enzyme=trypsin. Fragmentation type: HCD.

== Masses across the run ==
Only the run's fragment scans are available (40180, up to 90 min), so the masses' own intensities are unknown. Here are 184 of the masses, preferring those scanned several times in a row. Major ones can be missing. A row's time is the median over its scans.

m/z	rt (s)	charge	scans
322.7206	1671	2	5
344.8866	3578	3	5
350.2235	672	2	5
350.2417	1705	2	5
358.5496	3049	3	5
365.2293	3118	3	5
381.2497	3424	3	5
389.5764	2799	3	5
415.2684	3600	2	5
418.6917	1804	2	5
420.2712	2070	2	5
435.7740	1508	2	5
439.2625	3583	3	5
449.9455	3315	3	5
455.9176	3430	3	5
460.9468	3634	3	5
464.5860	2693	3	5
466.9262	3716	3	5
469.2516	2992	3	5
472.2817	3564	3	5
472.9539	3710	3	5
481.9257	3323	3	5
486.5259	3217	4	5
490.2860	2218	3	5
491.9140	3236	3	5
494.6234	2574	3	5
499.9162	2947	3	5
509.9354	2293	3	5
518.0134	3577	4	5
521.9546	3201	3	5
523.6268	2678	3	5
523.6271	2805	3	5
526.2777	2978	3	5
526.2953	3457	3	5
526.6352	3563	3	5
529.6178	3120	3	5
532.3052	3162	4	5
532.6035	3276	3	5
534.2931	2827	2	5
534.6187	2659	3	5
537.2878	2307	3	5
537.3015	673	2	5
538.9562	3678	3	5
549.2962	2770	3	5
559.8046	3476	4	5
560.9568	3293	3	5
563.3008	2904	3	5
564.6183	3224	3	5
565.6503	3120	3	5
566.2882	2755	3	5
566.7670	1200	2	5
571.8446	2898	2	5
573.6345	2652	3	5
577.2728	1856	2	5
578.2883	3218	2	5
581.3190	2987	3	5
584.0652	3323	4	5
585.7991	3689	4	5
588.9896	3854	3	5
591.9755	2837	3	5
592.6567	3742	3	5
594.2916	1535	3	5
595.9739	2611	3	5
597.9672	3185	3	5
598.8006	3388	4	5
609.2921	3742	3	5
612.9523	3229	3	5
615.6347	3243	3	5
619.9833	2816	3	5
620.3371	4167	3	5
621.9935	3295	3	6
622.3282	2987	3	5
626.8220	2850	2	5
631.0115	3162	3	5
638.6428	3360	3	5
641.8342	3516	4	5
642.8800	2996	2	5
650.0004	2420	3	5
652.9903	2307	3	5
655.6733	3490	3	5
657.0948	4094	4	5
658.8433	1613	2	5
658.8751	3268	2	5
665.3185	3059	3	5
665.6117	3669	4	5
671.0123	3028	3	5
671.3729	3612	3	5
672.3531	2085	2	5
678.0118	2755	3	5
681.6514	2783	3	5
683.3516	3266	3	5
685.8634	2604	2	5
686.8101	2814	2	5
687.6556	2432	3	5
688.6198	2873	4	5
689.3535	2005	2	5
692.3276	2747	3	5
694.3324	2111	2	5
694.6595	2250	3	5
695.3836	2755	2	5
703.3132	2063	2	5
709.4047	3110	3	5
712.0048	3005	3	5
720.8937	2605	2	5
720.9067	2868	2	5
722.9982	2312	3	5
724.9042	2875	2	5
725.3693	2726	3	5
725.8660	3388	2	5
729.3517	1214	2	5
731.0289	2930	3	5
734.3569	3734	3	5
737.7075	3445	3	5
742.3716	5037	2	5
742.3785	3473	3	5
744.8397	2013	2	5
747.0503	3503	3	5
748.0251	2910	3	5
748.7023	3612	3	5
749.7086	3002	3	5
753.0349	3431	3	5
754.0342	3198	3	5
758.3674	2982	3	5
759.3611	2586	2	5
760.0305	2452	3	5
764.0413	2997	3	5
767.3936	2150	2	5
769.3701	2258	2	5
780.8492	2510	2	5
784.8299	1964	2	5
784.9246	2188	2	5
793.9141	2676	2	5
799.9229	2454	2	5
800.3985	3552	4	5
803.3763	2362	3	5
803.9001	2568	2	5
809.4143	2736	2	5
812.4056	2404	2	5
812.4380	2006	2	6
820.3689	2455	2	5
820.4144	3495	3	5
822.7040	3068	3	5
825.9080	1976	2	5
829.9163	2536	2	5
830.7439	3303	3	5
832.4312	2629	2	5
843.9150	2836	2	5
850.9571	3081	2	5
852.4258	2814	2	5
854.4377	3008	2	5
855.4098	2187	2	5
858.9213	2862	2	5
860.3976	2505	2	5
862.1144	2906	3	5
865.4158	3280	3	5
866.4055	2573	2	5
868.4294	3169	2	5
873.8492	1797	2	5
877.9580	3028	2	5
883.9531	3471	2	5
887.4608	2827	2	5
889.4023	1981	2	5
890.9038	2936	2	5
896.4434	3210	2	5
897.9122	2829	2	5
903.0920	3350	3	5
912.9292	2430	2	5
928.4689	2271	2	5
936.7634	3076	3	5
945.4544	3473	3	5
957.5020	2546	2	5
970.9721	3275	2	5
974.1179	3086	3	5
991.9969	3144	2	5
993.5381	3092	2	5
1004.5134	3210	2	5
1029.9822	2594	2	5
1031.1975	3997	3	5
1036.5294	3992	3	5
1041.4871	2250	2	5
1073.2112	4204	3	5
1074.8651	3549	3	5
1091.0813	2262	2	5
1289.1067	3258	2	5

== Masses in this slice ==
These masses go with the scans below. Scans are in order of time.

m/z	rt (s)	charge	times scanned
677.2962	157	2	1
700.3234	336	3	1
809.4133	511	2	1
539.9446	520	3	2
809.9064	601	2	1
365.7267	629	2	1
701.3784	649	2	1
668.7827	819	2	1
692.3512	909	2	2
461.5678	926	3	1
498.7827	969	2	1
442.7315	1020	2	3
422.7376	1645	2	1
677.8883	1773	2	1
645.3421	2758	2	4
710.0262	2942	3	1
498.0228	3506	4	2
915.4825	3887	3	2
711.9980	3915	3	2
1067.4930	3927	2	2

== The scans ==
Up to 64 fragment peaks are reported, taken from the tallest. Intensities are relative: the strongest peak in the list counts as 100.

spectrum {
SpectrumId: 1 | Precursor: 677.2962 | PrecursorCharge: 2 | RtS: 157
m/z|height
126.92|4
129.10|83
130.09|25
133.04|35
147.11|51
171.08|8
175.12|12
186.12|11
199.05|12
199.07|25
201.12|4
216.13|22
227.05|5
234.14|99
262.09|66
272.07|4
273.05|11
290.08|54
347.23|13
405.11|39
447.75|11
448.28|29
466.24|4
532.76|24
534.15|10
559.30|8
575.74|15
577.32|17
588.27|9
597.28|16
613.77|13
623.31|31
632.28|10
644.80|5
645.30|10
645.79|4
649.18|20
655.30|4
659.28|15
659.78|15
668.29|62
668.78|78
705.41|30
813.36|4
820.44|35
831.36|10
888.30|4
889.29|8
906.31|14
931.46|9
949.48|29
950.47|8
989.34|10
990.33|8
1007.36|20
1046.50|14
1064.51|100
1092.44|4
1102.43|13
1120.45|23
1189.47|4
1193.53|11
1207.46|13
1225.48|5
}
Putative peptide: C[+57.0215]EDEDKETLSK, probability 99%
Peak annotations:
129.10 y1-H2O
130.09 y1-NH3
133.04 a1
147.11 y1
201.12 int LS
216.13 y2-H2O
234.14 y2
262.09 a2
272.07 b2-H2O
290.08 b2
347.23 y3
405.11 b3
448.28 y4
466.24 y8-H2O^2
532.76 y9^2
534.15 b4
559.30 y5-H2O
577.32 y5
597.28 y10^2
649.18 b5
668.29 prec-H2O^2
668.78 prec-NH3^2
705.41 y6
820.44 y7
888.30 b7-H2O
889.29 b7-NH3
949.48 y8
989.34 b8-H2O
990.33 b8-NH3
1007.36 b8
1046.50 y9-H2O
1064.51 y9
1120.45 b9
1189.47 b10-H2O

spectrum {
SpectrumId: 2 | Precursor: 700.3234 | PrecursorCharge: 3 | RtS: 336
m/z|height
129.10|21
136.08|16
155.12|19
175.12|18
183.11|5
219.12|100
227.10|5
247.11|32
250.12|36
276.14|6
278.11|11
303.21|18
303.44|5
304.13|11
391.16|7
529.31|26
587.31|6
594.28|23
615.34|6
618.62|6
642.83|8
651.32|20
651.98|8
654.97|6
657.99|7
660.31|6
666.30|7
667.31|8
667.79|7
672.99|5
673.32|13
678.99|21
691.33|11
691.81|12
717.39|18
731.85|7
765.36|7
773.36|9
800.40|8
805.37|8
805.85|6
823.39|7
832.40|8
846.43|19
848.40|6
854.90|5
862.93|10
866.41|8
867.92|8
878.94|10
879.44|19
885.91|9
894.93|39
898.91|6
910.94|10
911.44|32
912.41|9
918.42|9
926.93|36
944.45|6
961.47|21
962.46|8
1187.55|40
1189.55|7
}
Putative peptide: M[+15.9949]VGSVM[+31.9898]KMPEDESTPEKR, probability 50%; else M[+15.9949]VGSVMKM[+31.9898]PEDESTPEKR, probability 40%
Peak annotations (top candidate):
175.12 y1
183.11 b2-CH4SO
219.12 a2
227.10 int PE
247.11 b2
276.14 a3
303.21 y2
304.13 b3
391.16 b4
529.31 y4
594.28 y10^2
678.99 prec-CH4SO^3
717.39 y6
805.37 y13^2
846.43 y7
848.40 b8-CH4SO
854.90 y14^2
912.41 b8
918.42 y16-NH3^2
926.93 y16^2
961.47 y8
1187.55 y10

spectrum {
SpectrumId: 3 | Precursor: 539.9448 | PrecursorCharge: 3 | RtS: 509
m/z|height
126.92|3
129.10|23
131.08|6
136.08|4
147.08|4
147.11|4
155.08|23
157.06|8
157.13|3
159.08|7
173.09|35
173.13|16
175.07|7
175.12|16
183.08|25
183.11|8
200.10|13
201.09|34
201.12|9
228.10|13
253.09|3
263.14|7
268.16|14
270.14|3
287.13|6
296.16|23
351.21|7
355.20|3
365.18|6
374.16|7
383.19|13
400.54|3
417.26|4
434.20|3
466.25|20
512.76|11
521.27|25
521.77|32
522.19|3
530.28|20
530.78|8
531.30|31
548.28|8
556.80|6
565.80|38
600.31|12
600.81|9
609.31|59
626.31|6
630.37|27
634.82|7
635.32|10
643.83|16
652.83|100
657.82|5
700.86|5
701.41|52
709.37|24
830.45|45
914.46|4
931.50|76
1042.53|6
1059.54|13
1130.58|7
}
Putative peptide: EALSSAQTEAVNNKR, probability 99%
Peak annotations:
131.08 int SA-CO
147.08 int SS-CO
157.06 int SS-H2O
159.08 int SA
173.09 a2
173.13 int LS-CO
175.07 int SS
175.12 y1
183.08 b2-H2O
183.11 int LS-H2O
200.10 int AQ
201.09 b2
201.12 int LS
287.13 int SAQ
296.16 b3-H2O
351.21 y6^2
374.16 int SSAQ
383.19 b4-H2O
417.26 y3
466.25 y8^2
521.27 y9-H2O^2
521.77 y9-NH3^2
530.28 y9^2
531.30 y4
556.80 y10-H2O^2
565.80 y10^2
600.31 y11-H2O^2
600.81 y11-NH3^2
609.31 y11^2
630.37 y5
643.83 y12-H2O^2
652.83 y12^2
700.86 y13-NH3^2
701.41 y6
709.37 y13^2
830.45 y7
931.50 y8
1042.53 y9-NH3
1059.54 y9
1130.58 y10

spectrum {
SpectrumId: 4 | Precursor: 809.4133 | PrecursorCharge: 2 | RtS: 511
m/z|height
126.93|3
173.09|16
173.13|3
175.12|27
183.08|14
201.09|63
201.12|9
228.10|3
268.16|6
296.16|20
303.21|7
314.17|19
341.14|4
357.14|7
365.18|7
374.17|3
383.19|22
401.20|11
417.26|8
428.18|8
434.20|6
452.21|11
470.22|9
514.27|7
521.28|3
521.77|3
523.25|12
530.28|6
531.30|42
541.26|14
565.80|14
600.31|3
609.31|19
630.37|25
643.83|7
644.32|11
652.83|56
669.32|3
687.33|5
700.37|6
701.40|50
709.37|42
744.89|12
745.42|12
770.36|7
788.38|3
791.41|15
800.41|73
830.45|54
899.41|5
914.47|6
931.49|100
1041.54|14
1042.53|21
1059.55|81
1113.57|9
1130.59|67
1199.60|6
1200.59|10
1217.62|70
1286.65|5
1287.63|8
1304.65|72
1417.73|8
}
The same neutral mass as scan 3, at another charge and at about the same time. The peaks in common include that scan's y8, y9, y9^2, y10, y10^2, y11^2, y12^2 and y13^2.
Putative peptide: EALSSAQTEAVNNKR, probability 99%
Peak annotations:
173.09 a2
173.13 int LS-CO
175.12 y1
183.08 b2-H2O
201.09 b2
201.12 int LS
296.16 b3-H2O
303.21 y2
314.17 b3
374.17 int SSAQ
383.19 b4-H2O
401.20 b4
417.26 y3
470.22 b5-H2O
514.27 y4-NH3
521.28 y9-H2O^2
521.77 y9-NH3^2
530.28 y9^2
531.30 y4
541.26 b6-H2O
565.80 y10^2
600.31 y11-H2O^2
609.31 y11^2
630.37 y5
643.83 y12-H2O^2
644.32 y12-NH3^2
652.83 y12^2
669.32 b7-H2O
687.33 b7
700.37 y13-H2O^2
701.40 y6
709.37 y13^2
744.89 y14^2
770.36 b8-H2O
788.38 b8
800.41 prec-H2O^2
830.45 y7
899.41 b9-H2O
914.47 y8-NH3
931.49 y8
1041.54 y9-H2O
1042.53 y9-NH3
1059.55 y9
1113.57 y10-NH3
1130.59 y10
1200.59 y11-NH3
1217.62 y11
1286.65 y12-H2O
1287.63 y12-NH3
1304.65 y12
1417.73 y13

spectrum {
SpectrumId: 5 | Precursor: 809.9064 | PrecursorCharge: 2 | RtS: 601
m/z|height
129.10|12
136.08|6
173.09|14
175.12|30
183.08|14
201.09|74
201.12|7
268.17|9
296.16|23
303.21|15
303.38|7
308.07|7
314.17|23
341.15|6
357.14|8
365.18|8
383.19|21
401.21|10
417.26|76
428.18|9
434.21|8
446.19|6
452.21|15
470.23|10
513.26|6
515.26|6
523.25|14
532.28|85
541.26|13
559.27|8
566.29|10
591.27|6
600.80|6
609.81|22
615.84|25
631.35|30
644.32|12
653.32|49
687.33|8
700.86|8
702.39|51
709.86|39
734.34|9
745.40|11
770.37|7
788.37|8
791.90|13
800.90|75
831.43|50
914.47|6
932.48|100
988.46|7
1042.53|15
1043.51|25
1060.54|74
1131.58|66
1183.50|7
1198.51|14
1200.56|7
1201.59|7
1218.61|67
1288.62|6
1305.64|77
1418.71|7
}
Compared with scan 3, this peptide measures about 0.99 Da heavier. The peaks in common include that scan's b2, y1 and y3. Moved by the same mass: that scan's y4 to 532.28, y5 to 631.35, y6 to 702.39, y7 to 831.43, y8 to 932.48.
Putative peptide: EALSSAQTEAVN[+0.9840]NKR, probability 98%
Peak annotations:
173.09 a2
175.12 y1
183.08 b2-H2O
201.09 b2
201.12 int LS
296.16 b3-H2O
303.21 y2
314.17 b3
383.19 b4-H2O
401.21 b4
417.26 y3
470.23 b5-H2O
515.26 y4-NH3
532.28 y4
541.26 b6-H2O
559.27 b6
566.29 y10^2
600.80 y11-H2O^2
609.81 y11^2
631.35 y5
644.32 y12-H2O^2
653.32 y12^2
687.33 b7
700.86 y13-H2O^2
702.39 y6
709.86 y13^2
770.37 b8-H2O
788.37 b8
800.90 prec-H2O^2
831.43 y7
914.47 y8-H2O
932.48 y8
988.46 b10
1042.53 y9-H2O
1043.51 y9-NH3
1060.54 y9
1131.58 y10
1201.59 y11-NH3
1218.61 y11
1288.62 y12-NH3
1305.64 y12
1418.71 y13

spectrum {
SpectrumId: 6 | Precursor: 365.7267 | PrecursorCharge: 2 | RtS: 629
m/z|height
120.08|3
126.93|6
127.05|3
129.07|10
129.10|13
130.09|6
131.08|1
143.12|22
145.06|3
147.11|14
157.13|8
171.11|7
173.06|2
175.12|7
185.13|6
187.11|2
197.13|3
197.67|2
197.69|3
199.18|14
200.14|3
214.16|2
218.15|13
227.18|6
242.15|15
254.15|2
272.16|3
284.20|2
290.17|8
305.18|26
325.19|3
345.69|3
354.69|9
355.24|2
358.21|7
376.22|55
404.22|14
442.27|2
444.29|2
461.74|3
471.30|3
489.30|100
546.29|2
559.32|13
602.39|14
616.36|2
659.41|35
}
Putative peptide: AGIIASAK, probability 99%
Peak annotations:
129.07 b2
129.10 y1-H2O
130.09 y1-NH3
143.12 int GI-CO
147.11 y1
157.13 int IA-CO
171.11 int GI
185.13 int IA
199.18 int II-CO
200.14 y2-H2O
214.16 a3
218.15 y2
227.18 int II
242.15 b3
254.15 int IAS-H2O
272.16 int IAS
284.20 int GII
305.18 y3
355.24 b4
358.21 y4-H2O
376.22 y4
471.30 y5-H2O
489.30 y5
602.39 y6
659.41 y7

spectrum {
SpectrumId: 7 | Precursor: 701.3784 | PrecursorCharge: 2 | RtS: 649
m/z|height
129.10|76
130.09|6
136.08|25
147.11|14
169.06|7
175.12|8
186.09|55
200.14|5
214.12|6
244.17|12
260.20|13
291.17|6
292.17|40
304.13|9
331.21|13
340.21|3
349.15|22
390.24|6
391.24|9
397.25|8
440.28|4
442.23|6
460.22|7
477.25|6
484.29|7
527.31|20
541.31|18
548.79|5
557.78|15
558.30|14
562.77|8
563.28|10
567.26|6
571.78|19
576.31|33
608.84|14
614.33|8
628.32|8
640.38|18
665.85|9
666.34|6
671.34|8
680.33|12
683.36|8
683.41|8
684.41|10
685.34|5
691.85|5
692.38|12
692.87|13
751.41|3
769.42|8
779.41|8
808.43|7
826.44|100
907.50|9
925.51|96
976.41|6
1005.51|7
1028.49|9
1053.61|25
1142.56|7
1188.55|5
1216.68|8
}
Putative peptide: ANYKVGEVGSHLK, probability 99%
Peak annotations:
129.10 y1-H2O
130.09 y1-NH3
136.08 Y immonium
147.11 y1
169.06 b2-NH3
186.09 b2
260.20 y2
292.17 int YK
349.15 b3
397.25 y3
460.22 b4-NH3
477.25 b4
484.29 y4
527.31 y10^2
541.31 y5
558.30 b5-H2O
562.77 b11-H2O^2
563.28 b11-NH3^2
571.78 b11^2
576.31 b5
608.84 y11^2
628.32 b12^2
640.38 y6
665.85 y12^2
692.38 prec-H2O^2
692.87 prec-NH3^2
751.41 y7-H2O
769.42 y7
808.43 y8-H2O
826.44 y8
907.50 y9-H2O
925.51 y9
1005.51 b10
1053.61 y10
1142.56 b11
1216.68 y11

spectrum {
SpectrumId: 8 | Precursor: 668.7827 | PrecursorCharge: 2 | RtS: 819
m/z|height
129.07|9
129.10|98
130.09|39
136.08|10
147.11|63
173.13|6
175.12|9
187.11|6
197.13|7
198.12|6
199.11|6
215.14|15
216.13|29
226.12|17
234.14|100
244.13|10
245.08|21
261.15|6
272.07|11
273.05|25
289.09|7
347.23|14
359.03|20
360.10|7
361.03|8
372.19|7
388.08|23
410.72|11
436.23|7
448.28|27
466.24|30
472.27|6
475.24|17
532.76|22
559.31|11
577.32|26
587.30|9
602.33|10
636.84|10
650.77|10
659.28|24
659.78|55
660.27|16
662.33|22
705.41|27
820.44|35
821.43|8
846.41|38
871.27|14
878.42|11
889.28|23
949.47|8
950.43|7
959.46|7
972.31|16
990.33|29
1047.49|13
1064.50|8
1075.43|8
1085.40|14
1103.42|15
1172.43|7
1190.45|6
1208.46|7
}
Relative to scan 1, this peptide measures about 17.03 Da lighter. Recurring here: scan 1's y3, y4, y5, y6, y7, y8, y9 and y9^2. Moved by the same mass: scan 1's b2 to 273.05, b3 to 388.08, b8 to 990.33, b9 to 1103.42.
Putative peptide: C[+39.9949]EDEDKETLSK, probability 75%; else anything else, probability 25%
Peak annotations:
129.10 y1-H2O
130.09 y1-NH3
147.11 y1
197.13 int TL-H2O
215.14 int TL
216.13 y2-H2O
234.14 y2
244.13 int DK
245.08 int ED
273.05 b2
347.23 y3
360.10 int DED
388.08 b3
410.72 y7^2
448.28 y4
466.24 y8-H2O^2
472.27 int KETL
475.24 y8^2
532.76 y9^2
559.31 y5-H2O
577.32 y5
659.78 prec-H2O^2
660.27 prec-NH3^2
705.41 y6
820.44 y7
871.27 b7-H2O
889.28 b7
949.47 y8
972.31 b8-H2O
990.33 b8
1047.49 y9-NH3
1064.50 y9
1075.43 a9
1085.40 b9-H2O
1103.42 b9
1172.43 b10-H2O
1190.45 b10

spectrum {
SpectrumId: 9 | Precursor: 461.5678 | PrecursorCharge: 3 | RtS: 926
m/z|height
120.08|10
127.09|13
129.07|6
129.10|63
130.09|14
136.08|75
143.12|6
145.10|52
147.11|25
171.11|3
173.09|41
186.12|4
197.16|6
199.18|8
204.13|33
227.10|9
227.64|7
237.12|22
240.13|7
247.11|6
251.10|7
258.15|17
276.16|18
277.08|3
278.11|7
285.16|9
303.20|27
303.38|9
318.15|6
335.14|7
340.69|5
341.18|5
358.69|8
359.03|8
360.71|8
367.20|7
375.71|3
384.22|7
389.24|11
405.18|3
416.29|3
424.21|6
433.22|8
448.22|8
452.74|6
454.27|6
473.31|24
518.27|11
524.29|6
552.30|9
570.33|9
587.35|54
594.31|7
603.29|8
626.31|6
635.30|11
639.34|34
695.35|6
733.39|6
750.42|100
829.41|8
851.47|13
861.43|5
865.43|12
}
Putative peptide: LKEM[+15.9949]PESYIEK, probability 99%
Peak annotations:
129.10 y1-H2O
130.09 y1-NH3
136.08 Y immonium
147.11 y1
258.15 y2-H2O
276.16 y2
389.24 y3
405.18 int KEM[+15.9949]
424.21 y7-H2O^2
433.22 y7^2
454.27 b4-CH4SO
518.27 b4
552.30 y4
626.31 y10-H2O^2
635.30 y10^2
639.34 y5
865.43 y7

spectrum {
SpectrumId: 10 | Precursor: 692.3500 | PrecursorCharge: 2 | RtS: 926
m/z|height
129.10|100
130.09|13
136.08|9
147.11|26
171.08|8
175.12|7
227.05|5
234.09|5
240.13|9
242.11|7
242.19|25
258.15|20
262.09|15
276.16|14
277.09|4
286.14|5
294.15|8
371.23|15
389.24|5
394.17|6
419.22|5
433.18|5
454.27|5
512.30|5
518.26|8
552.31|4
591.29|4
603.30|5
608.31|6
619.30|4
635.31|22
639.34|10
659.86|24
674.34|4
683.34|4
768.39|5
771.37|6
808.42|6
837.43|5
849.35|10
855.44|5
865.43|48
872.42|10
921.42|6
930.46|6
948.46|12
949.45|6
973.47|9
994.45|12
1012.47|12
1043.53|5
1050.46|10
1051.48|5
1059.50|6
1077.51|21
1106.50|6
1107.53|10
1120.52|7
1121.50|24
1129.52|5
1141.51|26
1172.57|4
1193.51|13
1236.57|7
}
Putative peptide: LKEM[+15.9949]PESYIEK with an M+1 precursor, probability 99%
Peak annotations:
129.10 y1-H2O
130.09 y1-NH3
136.08 Y immonium
147.11 y1
242.19 b2
258.15 y2-H2O
276.16 y2
371.23 b3
389.24 y3
454.27 b4-CH4SO
518.26 b4
552.31 y4
603.30 y10-CH4SO^2
635.31 y10^2
639.34 y5
683.34 prec-NH3^2
865.43 y7
930.46 b8-CH4SO
994.45 b8
1012.47 y8
1077.51 y9-CH4SO
1141.51 y9

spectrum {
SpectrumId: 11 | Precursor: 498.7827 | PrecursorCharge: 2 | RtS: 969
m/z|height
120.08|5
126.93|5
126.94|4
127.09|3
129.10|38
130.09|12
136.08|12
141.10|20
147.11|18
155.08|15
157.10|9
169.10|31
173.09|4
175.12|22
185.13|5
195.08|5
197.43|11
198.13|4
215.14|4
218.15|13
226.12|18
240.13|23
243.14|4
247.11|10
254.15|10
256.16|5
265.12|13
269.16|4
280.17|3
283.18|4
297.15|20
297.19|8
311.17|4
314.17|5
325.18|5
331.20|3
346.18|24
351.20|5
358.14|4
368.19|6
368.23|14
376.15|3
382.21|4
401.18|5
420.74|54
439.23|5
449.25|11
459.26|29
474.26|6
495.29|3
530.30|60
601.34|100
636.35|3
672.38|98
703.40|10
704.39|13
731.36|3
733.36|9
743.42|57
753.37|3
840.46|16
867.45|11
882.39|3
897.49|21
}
Putative peptide: VGPAAAAIGNR, probability 99%
Peak annotations:
127.09 int GP-CO
129.10 a2
141.10 int PA-CO
155.08 int GP
157.10 b2
169.10 int PA
175.12 y1
185.13 int AI
226.12 int GPA
240.13 int PAA
254.15 b3
256.16 int AAI
297.15 int GPAA
297.19 a4
311.17 int PAAA
325.18 b4
346.18 y3
382.21 int PAAAA
420.74 y9^2
449.25 y10^2
459.26 y4
495.29 int PAAAAI
530.30 y5
601.34 y6
672.38 y7
743.42 y8
840.46 y9
897.49 y10

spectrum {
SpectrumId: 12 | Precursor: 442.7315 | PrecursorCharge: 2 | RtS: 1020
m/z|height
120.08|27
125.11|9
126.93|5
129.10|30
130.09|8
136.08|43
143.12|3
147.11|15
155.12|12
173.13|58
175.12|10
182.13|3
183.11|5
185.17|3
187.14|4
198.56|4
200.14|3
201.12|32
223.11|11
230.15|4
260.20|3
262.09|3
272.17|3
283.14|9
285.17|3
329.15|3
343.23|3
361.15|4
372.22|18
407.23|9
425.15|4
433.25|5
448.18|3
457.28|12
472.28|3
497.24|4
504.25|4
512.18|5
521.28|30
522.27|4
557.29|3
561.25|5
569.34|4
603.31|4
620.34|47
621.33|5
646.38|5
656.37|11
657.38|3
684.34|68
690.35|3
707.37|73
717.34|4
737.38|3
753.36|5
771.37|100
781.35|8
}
Putative peptide: LSYNM[+15.9949]LK, probability 99%
Peak annotations:
129.10 y1-H2O
130.09 y1-NH3
136.08 Y immonium
147.11 y1
173.13 a2
183.11 b2-H2O
201.12 b2
260.20 y2
262.09 int NM[+15.9949]
343.23 y3-CH4SO
407.23 y3
425.15 int YNM[+15.9949]
457.28 y4-CH4SO
504.25 y4-NH3
512.18 int SYNM[+15.9949]
521.28 y4
620.34 y5-CH4SO
684.34 y5
707.37 y6-CH4SO
753.36 y6-H2O
771.37 y6

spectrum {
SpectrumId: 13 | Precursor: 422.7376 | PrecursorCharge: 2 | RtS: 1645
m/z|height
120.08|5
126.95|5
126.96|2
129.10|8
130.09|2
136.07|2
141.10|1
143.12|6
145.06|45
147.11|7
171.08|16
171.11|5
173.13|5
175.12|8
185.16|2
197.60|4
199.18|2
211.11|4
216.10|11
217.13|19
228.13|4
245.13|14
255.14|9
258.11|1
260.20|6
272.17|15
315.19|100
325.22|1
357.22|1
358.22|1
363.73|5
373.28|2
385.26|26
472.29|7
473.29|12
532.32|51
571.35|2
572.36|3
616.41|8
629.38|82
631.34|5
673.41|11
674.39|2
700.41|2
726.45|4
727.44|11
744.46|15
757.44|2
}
Putative peptide: SGAPFLPR, probability 99%
Peak annotations:
120.08 F immonium
145.06 b2
175.12 y1
216.10 b3
217.13 int PF-CO
245.13 int PF
255.14 y2-NH3
272.17 y2
315.19 y5^2
385.26 y3
532.32 y4
629.38 y5
700.41 y6
757.44 y7

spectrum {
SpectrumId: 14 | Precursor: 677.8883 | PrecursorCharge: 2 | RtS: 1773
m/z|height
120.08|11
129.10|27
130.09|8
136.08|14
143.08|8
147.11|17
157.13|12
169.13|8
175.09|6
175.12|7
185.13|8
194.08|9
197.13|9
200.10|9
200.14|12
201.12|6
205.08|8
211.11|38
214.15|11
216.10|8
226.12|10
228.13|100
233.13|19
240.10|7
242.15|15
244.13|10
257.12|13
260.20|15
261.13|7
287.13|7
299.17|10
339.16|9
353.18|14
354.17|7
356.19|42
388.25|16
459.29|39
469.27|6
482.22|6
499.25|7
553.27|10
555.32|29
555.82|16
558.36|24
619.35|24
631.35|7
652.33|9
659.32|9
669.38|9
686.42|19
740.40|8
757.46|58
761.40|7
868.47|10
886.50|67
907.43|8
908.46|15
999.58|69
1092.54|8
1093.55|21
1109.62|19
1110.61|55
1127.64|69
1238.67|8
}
Putative peptide: VQQLEAQVAQLK, probability 99%
Peak annotations:
129.10 y1-H2O
130.09 y1-NH3
147.11 y1
200.10 int AQ
200.14 a2
211.11 b2-NH3
214.15 int QL-CO
228.13 b2
242.15 int QL
257.12 int QQ
260.20 y2
299.17 int AQV
339.16 b3-NH3
356.19 b3
388.25 y3
459.29 y4
469.27 b4
499.25 int QQLE
555.32 y10-H2O^2
555.82 y10-NH3^2
558.36 y5
619.35 y11-H2O^2
652.33 b6-NH3
669.38 prec-NH3^2
686.42 y6
757.46 y7
886.50 y8
999.58 y9
1109.62 y10-H2O
1110.61 y10-NH3
1127.64 y10
1238.67 y11-NH3

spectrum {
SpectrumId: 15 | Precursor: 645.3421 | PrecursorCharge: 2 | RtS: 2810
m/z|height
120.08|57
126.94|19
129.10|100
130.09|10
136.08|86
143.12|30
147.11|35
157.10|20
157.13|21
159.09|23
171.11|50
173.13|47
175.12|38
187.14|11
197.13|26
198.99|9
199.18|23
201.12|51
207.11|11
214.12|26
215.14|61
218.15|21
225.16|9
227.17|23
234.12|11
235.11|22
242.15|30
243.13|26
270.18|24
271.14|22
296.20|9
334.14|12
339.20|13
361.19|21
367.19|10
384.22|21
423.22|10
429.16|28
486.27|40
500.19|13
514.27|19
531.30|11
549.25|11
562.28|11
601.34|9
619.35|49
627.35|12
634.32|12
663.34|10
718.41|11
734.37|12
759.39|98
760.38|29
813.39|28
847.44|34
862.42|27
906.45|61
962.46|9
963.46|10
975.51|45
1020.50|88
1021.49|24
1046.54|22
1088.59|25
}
Putative peptide: ELALQDPVFEK with an M+1 precursor, probability 99%
Peak annotations:
120.08 F immonium
129.10 y1-H2O
130.09 y1-NH3
147.11 y1
215.14 a2
243.13 b2
423.22 y3
601.34 y5-H2O
619.35 y5
734.37 y6
862.42 y7
975.51 y8
1046.54 y9

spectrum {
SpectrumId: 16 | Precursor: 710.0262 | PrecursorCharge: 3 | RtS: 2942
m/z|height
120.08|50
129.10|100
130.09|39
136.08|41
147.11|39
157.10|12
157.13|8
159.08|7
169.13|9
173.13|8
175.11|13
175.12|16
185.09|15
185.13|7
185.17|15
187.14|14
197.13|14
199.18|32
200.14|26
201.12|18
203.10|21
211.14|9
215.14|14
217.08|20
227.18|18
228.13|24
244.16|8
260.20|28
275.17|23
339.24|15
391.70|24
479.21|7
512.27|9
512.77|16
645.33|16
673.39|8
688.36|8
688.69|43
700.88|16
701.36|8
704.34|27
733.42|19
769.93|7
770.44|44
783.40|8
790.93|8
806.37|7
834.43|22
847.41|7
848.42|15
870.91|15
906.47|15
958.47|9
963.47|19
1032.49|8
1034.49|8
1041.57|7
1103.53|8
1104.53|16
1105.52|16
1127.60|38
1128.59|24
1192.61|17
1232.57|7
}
Putative peptide: no peptide assigned

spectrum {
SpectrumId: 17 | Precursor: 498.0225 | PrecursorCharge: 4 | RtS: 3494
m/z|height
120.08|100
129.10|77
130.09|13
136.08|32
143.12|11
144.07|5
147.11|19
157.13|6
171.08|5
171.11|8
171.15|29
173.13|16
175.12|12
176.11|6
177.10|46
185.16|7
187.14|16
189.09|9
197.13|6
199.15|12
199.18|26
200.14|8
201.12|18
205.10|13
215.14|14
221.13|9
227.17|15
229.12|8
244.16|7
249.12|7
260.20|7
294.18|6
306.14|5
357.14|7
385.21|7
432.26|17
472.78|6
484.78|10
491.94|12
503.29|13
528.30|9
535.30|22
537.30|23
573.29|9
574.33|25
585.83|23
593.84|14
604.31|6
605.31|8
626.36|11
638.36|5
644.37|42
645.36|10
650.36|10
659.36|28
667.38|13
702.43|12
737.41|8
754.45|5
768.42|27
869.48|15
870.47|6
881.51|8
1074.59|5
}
Putative peptide: VVESTGVFTTVDKASAHLK, probability 99%
Peak annotations:
120.08 F immonium
129.10 y1-H2O
130.09 y1-NH3
147.11 y1
171.15 a2
199.15 b2
260.20 y2
484.78 y9^2
491.94 y14^3
535.30 y10^2
573.29 b6
585.83 y11^2
626.36 y6
650.36 y12-H2O^2
659.36 y12^2
737.41 y14^2
754.45 y7
869.48 y8

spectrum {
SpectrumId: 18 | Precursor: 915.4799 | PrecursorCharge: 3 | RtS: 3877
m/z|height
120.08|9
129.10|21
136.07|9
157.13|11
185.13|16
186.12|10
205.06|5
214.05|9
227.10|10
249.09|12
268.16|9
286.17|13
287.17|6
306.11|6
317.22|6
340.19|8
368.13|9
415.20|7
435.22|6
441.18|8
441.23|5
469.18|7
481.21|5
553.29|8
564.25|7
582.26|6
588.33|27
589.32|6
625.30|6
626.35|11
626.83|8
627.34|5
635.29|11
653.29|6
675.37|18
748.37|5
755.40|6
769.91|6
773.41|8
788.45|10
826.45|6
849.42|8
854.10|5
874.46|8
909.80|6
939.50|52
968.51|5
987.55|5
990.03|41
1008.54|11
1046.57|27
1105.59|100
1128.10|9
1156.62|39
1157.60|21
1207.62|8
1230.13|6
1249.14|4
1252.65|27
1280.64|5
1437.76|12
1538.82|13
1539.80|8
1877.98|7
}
Putative peptide: LATM[+15.9949]GYITPEITGKFPGYLSP[+15.9949]SAGLK, probability 70%; else anything else, probability 30%
Peak annotations:
120.08 F immonium
129.10 y1-H2O
136.07 Y immonium
157.13 a2
185.13 b2
186.12 int GK
205.06 int M[+15.9949]G
227.10 int PE
249.09 int TM[+15.9949]
268.16 b3-H2O
286.17 b3
287.17 int TGK
306.11 int TM[+15.9949]G
317.22 y3
340.19 int PEI
368.13 int M[+15.9949]GY
415.20 b4-H2O
435.22 int GYIT
441.23 int ITPE
469.18 int TM[+15.9949]GY
481.21 int M[+15.9949]GYI
553.29 y11^2
588.33 y6
625.30 a6
626.35 int PEITGK
626.83 y12^2
635.29 b6-H2O
653.29 b6
675.37 y7
748.37 b7-H2O
769.91 y15^2
788.45 y8
826.45 y16^2
849.42 b8-H2O
854.10 y24^3
909.80 prec-NH3^3
939.50 y18^2
990.03 y19^2
1008.54 y10
1046.57 y20^2
1105.59 y11
1128.10 y21^2
1156.62 y22^2
1230.13 y23^2
1252.65 y12
1280.64 y24^2
1437.76 y14
1538.82 y15
1877.98 y18

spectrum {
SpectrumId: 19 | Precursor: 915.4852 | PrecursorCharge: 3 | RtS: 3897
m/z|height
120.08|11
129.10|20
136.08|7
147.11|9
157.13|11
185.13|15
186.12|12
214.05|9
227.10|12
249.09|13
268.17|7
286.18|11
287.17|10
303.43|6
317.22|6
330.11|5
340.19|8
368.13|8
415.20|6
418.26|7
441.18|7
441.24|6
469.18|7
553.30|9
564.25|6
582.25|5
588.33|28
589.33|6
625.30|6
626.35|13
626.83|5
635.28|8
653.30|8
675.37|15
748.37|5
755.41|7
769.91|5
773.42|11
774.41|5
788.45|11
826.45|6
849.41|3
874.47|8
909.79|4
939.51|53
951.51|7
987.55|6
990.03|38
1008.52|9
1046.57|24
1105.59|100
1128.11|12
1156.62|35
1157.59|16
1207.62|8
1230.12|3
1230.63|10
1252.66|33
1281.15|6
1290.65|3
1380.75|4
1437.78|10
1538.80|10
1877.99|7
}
Putative peptide: LATM[+15.9949]GYITPEITGKFPGYLSP[+15.9949]SAGLK, probability 40%; else anything else, probability 60%
Peak annotations:
120.08 F immonium
129.10 y1-H2O
136.08 Y immonium
147.11 y1
157.13 a2
185.13 b2
186.12 int GK
227.10 int PE
249.09 int TM[+15.9949]
268.17 b3-H2O
286.18 b3
287.17 int TGK
317.22 y3
340.19 int PEI
368.13 int M[+15.9949]GY
415.20 b4-H2O
441.24 int ITPE
469.18 int TM[+15.9949]GY
553.30 y11^2
588.33 y6
625.30 a6
626.35 int PEITGK
626.83 y12^2
635.28 b6-H2O
653.30 b6
675.37 y7
748.37 b7-H2O
769.91 y15^2
788.45 y8
826.45 y16^2
849.41 b8-H2O
909.79 prec-NH3^3
939.51 y18^2
951.51 y9
990.03 y19^2
1008.52 y10
1046.57 y20^2
1105.59 y11
1128.11 y21^2
1156.62 y22^2
1230.12 y23^2
1252.66 y12
1290.65 b25-H2O^2
1380.75 y13
1437.78 y14
1538.80 y15
1877.99 y18

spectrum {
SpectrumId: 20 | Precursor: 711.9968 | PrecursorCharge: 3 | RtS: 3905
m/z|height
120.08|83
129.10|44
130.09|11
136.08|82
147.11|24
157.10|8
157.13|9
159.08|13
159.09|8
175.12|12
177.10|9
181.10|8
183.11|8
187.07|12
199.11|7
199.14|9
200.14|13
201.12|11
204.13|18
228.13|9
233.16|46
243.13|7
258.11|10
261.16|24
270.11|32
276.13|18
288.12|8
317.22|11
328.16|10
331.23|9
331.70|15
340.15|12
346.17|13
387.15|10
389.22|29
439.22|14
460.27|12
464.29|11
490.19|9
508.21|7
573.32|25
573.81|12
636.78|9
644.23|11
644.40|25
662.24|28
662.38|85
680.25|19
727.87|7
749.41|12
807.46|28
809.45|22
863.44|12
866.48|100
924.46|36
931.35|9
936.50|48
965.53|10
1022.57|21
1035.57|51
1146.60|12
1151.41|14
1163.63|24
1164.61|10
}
Putative peptide: DATM[+15.9949]SGTPGDYGVGFPTFLGK, probability 99%
Peak annotations:
120.08 F immonium
129.10 y1-H2O
130.09 y1-NH3
136.08 Y immonium
147.11 y1
157.10 int GV
159.08 a2
181.10 int TP-H2O
187.07 b2
199.11 int TP
204.13 y2
233.16 int FL-CO
261.16 int FL
270.11 b3-H2O
288.12 b3
317.22 y3
328.16 int FPT-H2O
331.70 y6^2
346.17 int FPT
464.29 y4
490.19 int PGDYG
662.24 b7-H2O
662.38 y6
680.25 b7
727.87 y14^2
809.45 y7
866.48 y8
931.35 b10-H2O
1022.57 y10

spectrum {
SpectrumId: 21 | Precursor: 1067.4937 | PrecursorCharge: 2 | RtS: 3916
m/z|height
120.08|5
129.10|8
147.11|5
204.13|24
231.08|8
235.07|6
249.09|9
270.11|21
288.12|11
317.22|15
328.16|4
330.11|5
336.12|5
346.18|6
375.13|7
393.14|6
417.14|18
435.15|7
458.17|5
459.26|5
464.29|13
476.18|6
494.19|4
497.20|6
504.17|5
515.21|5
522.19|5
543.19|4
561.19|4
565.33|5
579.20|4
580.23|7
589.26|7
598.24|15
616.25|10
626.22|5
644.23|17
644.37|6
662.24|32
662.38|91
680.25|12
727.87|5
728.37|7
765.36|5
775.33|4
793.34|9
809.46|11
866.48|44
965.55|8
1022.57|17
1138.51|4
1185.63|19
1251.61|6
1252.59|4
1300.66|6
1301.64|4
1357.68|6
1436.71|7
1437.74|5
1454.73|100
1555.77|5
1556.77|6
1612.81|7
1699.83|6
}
The same neutral mass as scan 20, at another charge and at about the same time. Shared peaks include scan 20's y2, y3, y4, y6, y7, y8, y10 and y14^2.
Putative peptide: DATM[+15.9949]SGTPGDYGVGFPTFLGK, probability 99%
Peak annotations:
120.08 F immonium
129.10 y1-H2O
147.11 y1
204.13 y2
231.08 int TM[+15.9949]-H2O
235.07 int M[+15.9949]S
249.09 int TM[+15.9949]
270.11 b3-H2O
288.12 b3
317.22 y3
328.16 int FPT-H2O
336.12 int TM[+15.9949]S
346.18 int FPT
393.14 int TM[+15.9949]SG
417.14 b4-H2O
435.15 b4
459.26 int PTFL
464.29 y4
494.19 a5
504.17 b5-H2O
515.21 b6-CH4SO
522.19 b5
561.19 b6-H2O
565.33 y5
579.20 b6
589.26 int PGDYGV
616.25 b7-CH4SO
644.37 y6-H2O
662.24 b7-H2O
662.38 y6
680.25 b7
727.87 y14^2
809.46 y7
866.48 y8
965.55 y9
1022.57 y10
1185.63 y11
1300.66 y12
1357.68 y13
1436.71 y14-H2O
1454.73 y14
1555.77 y15
1556.77 y15 13C
1612.81 y16
1699.83 y17

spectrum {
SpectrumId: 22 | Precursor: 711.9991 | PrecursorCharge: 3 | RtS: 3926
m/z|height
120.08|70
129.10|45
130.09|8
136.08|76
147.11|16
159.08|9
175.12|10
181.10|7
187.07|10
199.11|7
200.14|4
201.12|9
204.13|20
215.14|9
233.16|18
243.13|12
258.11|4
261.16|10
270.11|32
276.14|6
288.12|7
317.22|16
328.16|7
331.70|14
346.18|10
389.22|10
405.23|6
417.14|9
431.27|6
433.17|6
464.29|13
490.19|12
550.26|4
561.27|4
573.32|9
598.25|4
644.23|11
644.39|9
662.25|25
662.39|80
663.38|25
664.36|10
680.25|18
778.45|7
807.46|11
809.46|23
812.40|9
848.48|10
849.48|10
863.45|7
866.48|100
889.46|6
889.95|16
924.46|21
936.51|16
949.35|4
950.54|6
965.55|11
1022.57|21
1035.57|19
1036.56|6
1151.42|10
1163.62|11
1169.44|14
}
Same neutral mass as scan 21, in a different charge state and at about the same time. Recurring here: scan 21's y2, y3, y4, y6, y7, y8, y9 and y10.
Putative peptide: DATM[+15.9949]SGTPGDYGVGFPTFLGK, probability 99%
Peak annotations:
120.08 F immonium
129.10 y1-H2O
130.09 y1-NH3
136.08 Y immonium
147.11 y1
159.08 a2
181.10 int TP-H2O
187.07 b2
199.11 int TP
204.13 y2
233.16 int FL-CO
261.16 int FL
270.11 b3-H2O
288.12 b3
317.22 y3
328.16 int FPT-H2O
331.70 y6^2
346.18 int FPT
405.23 y7^2
417.14 b4-H2O
433.17 int PGDY
464.29 y4
490.19 int PGDYG
662.25 b7-H2O
662.39 y6
680.25 b7
809.46 y7
866.48 y8
949.35 b10
965.55 y9
1022.57 y10
1151.42 b12-H2O
1169.44 b12

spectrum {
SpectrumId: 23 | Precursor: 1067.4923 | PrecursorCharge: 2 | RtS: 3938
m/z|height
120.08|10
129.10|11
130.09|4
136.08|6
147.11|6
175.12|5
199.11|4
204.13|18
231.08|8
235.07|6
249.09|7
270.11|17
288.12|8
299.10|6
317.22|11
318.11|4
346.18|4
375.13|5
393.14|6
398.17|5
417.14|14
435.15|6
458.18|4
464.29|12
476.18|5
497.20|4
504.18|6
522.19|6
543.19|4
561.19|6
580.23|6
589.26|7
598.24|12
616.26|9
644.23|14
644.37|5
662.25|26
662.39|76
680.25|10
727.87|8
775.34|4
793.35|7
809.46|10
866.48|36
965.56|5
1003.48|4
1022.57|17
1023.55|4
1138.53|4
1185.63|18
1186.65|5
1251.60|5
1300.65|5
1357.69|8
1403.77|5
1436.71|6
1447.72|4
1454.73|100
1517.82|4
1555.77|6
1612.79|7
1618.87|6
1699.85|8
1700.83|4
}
Same neutral mass as scan 20, in a different charge state. The peaks in common include that scan's y2, y3, y4, y6, y7, y8, y10 and y14^2.
Putative peptide: DATM[+15.9949]SGTPGDYGVGFPTFLGK, probability 99%
Peak annotations:
120.08 F immonium
129.10 y1-H2O
130.09 y1-NH3
136.08 Y immonium
147.11 y1
199.11 int TP
204.13 y2
231.08 int TM[+15.9949]-H2O
235.07 int M[+15.9949]S
249.09 int TM[+15.9949]
270.11 b3-H2O
288.12 b3
317.22 y3
346.18 int FPT
393.14 int TM[+15.9949]SG
417.14 b4-H2O
435.15 b4
464.29 y4
504.18 b5-H2O
522.19 b5
561.19 b6-H2O
589.26 int PGDYGV
616.26 b7-CH4SO
644.37 y6-H2O
662.25 b7-H2O
662.39 y6
680.25 b7
727.87 y14^2
809.46 y7
866.48 y8
965.56 y9
1022.57 y10
1185.63 y11
1300.65 y12
1357.69 y13
1436.71 y14-H2O
1454.73 y14
1555.77 y15
1612.79 y16
1699.85 y17

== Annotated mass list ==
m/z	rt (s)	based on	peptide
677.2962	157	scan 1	C[+57.0215]EDEDKETLSK
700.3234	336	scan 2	M[+15.9949]VGSVM[+31.9898]KMPEDESTPEKR (site uncertain)
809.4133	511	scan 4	EALSSAQTEAVNNKR
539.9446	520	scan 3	EALSSAQTEAVNNKR
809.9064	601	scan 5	EALSSAQTEAVN[+0.9840]NKR
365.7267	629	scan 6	AGIIASAK
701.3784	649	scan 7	ANYKVGEVGSHLK
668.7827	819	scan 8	C[+39.9949]EDEDKETLSK (uncertain)
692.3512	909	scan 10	LKEM[+15.9949]PESYIEK with an M+1 precursor
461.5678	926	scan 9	LKEM[+15.9949]PESYIEK
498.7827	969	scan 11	VGPAAAAIGNR
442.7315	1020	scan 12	LSYNM[+15.9949]LK
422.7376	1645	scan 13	SGAPFLPR
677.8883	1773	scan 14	VQQLEAQVAQLK
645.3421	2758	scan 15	ELALQDPVFEK with an M+1 precursor
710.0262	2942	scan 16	unassigned
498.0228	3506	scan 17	VVESTGVFTTVDKASAHLK
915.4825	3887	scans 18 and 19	LATM[+15.9949]GYITPEITGKFPGYLSP[+15.9949]SAGLK (uncertain)
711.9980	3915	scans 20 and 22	DATM[+15.9949]SGTPGDYGVGFPTFLGK
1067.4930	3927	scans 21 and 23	DATM[+15.9949]SGTPGDYGVGFPTFLGK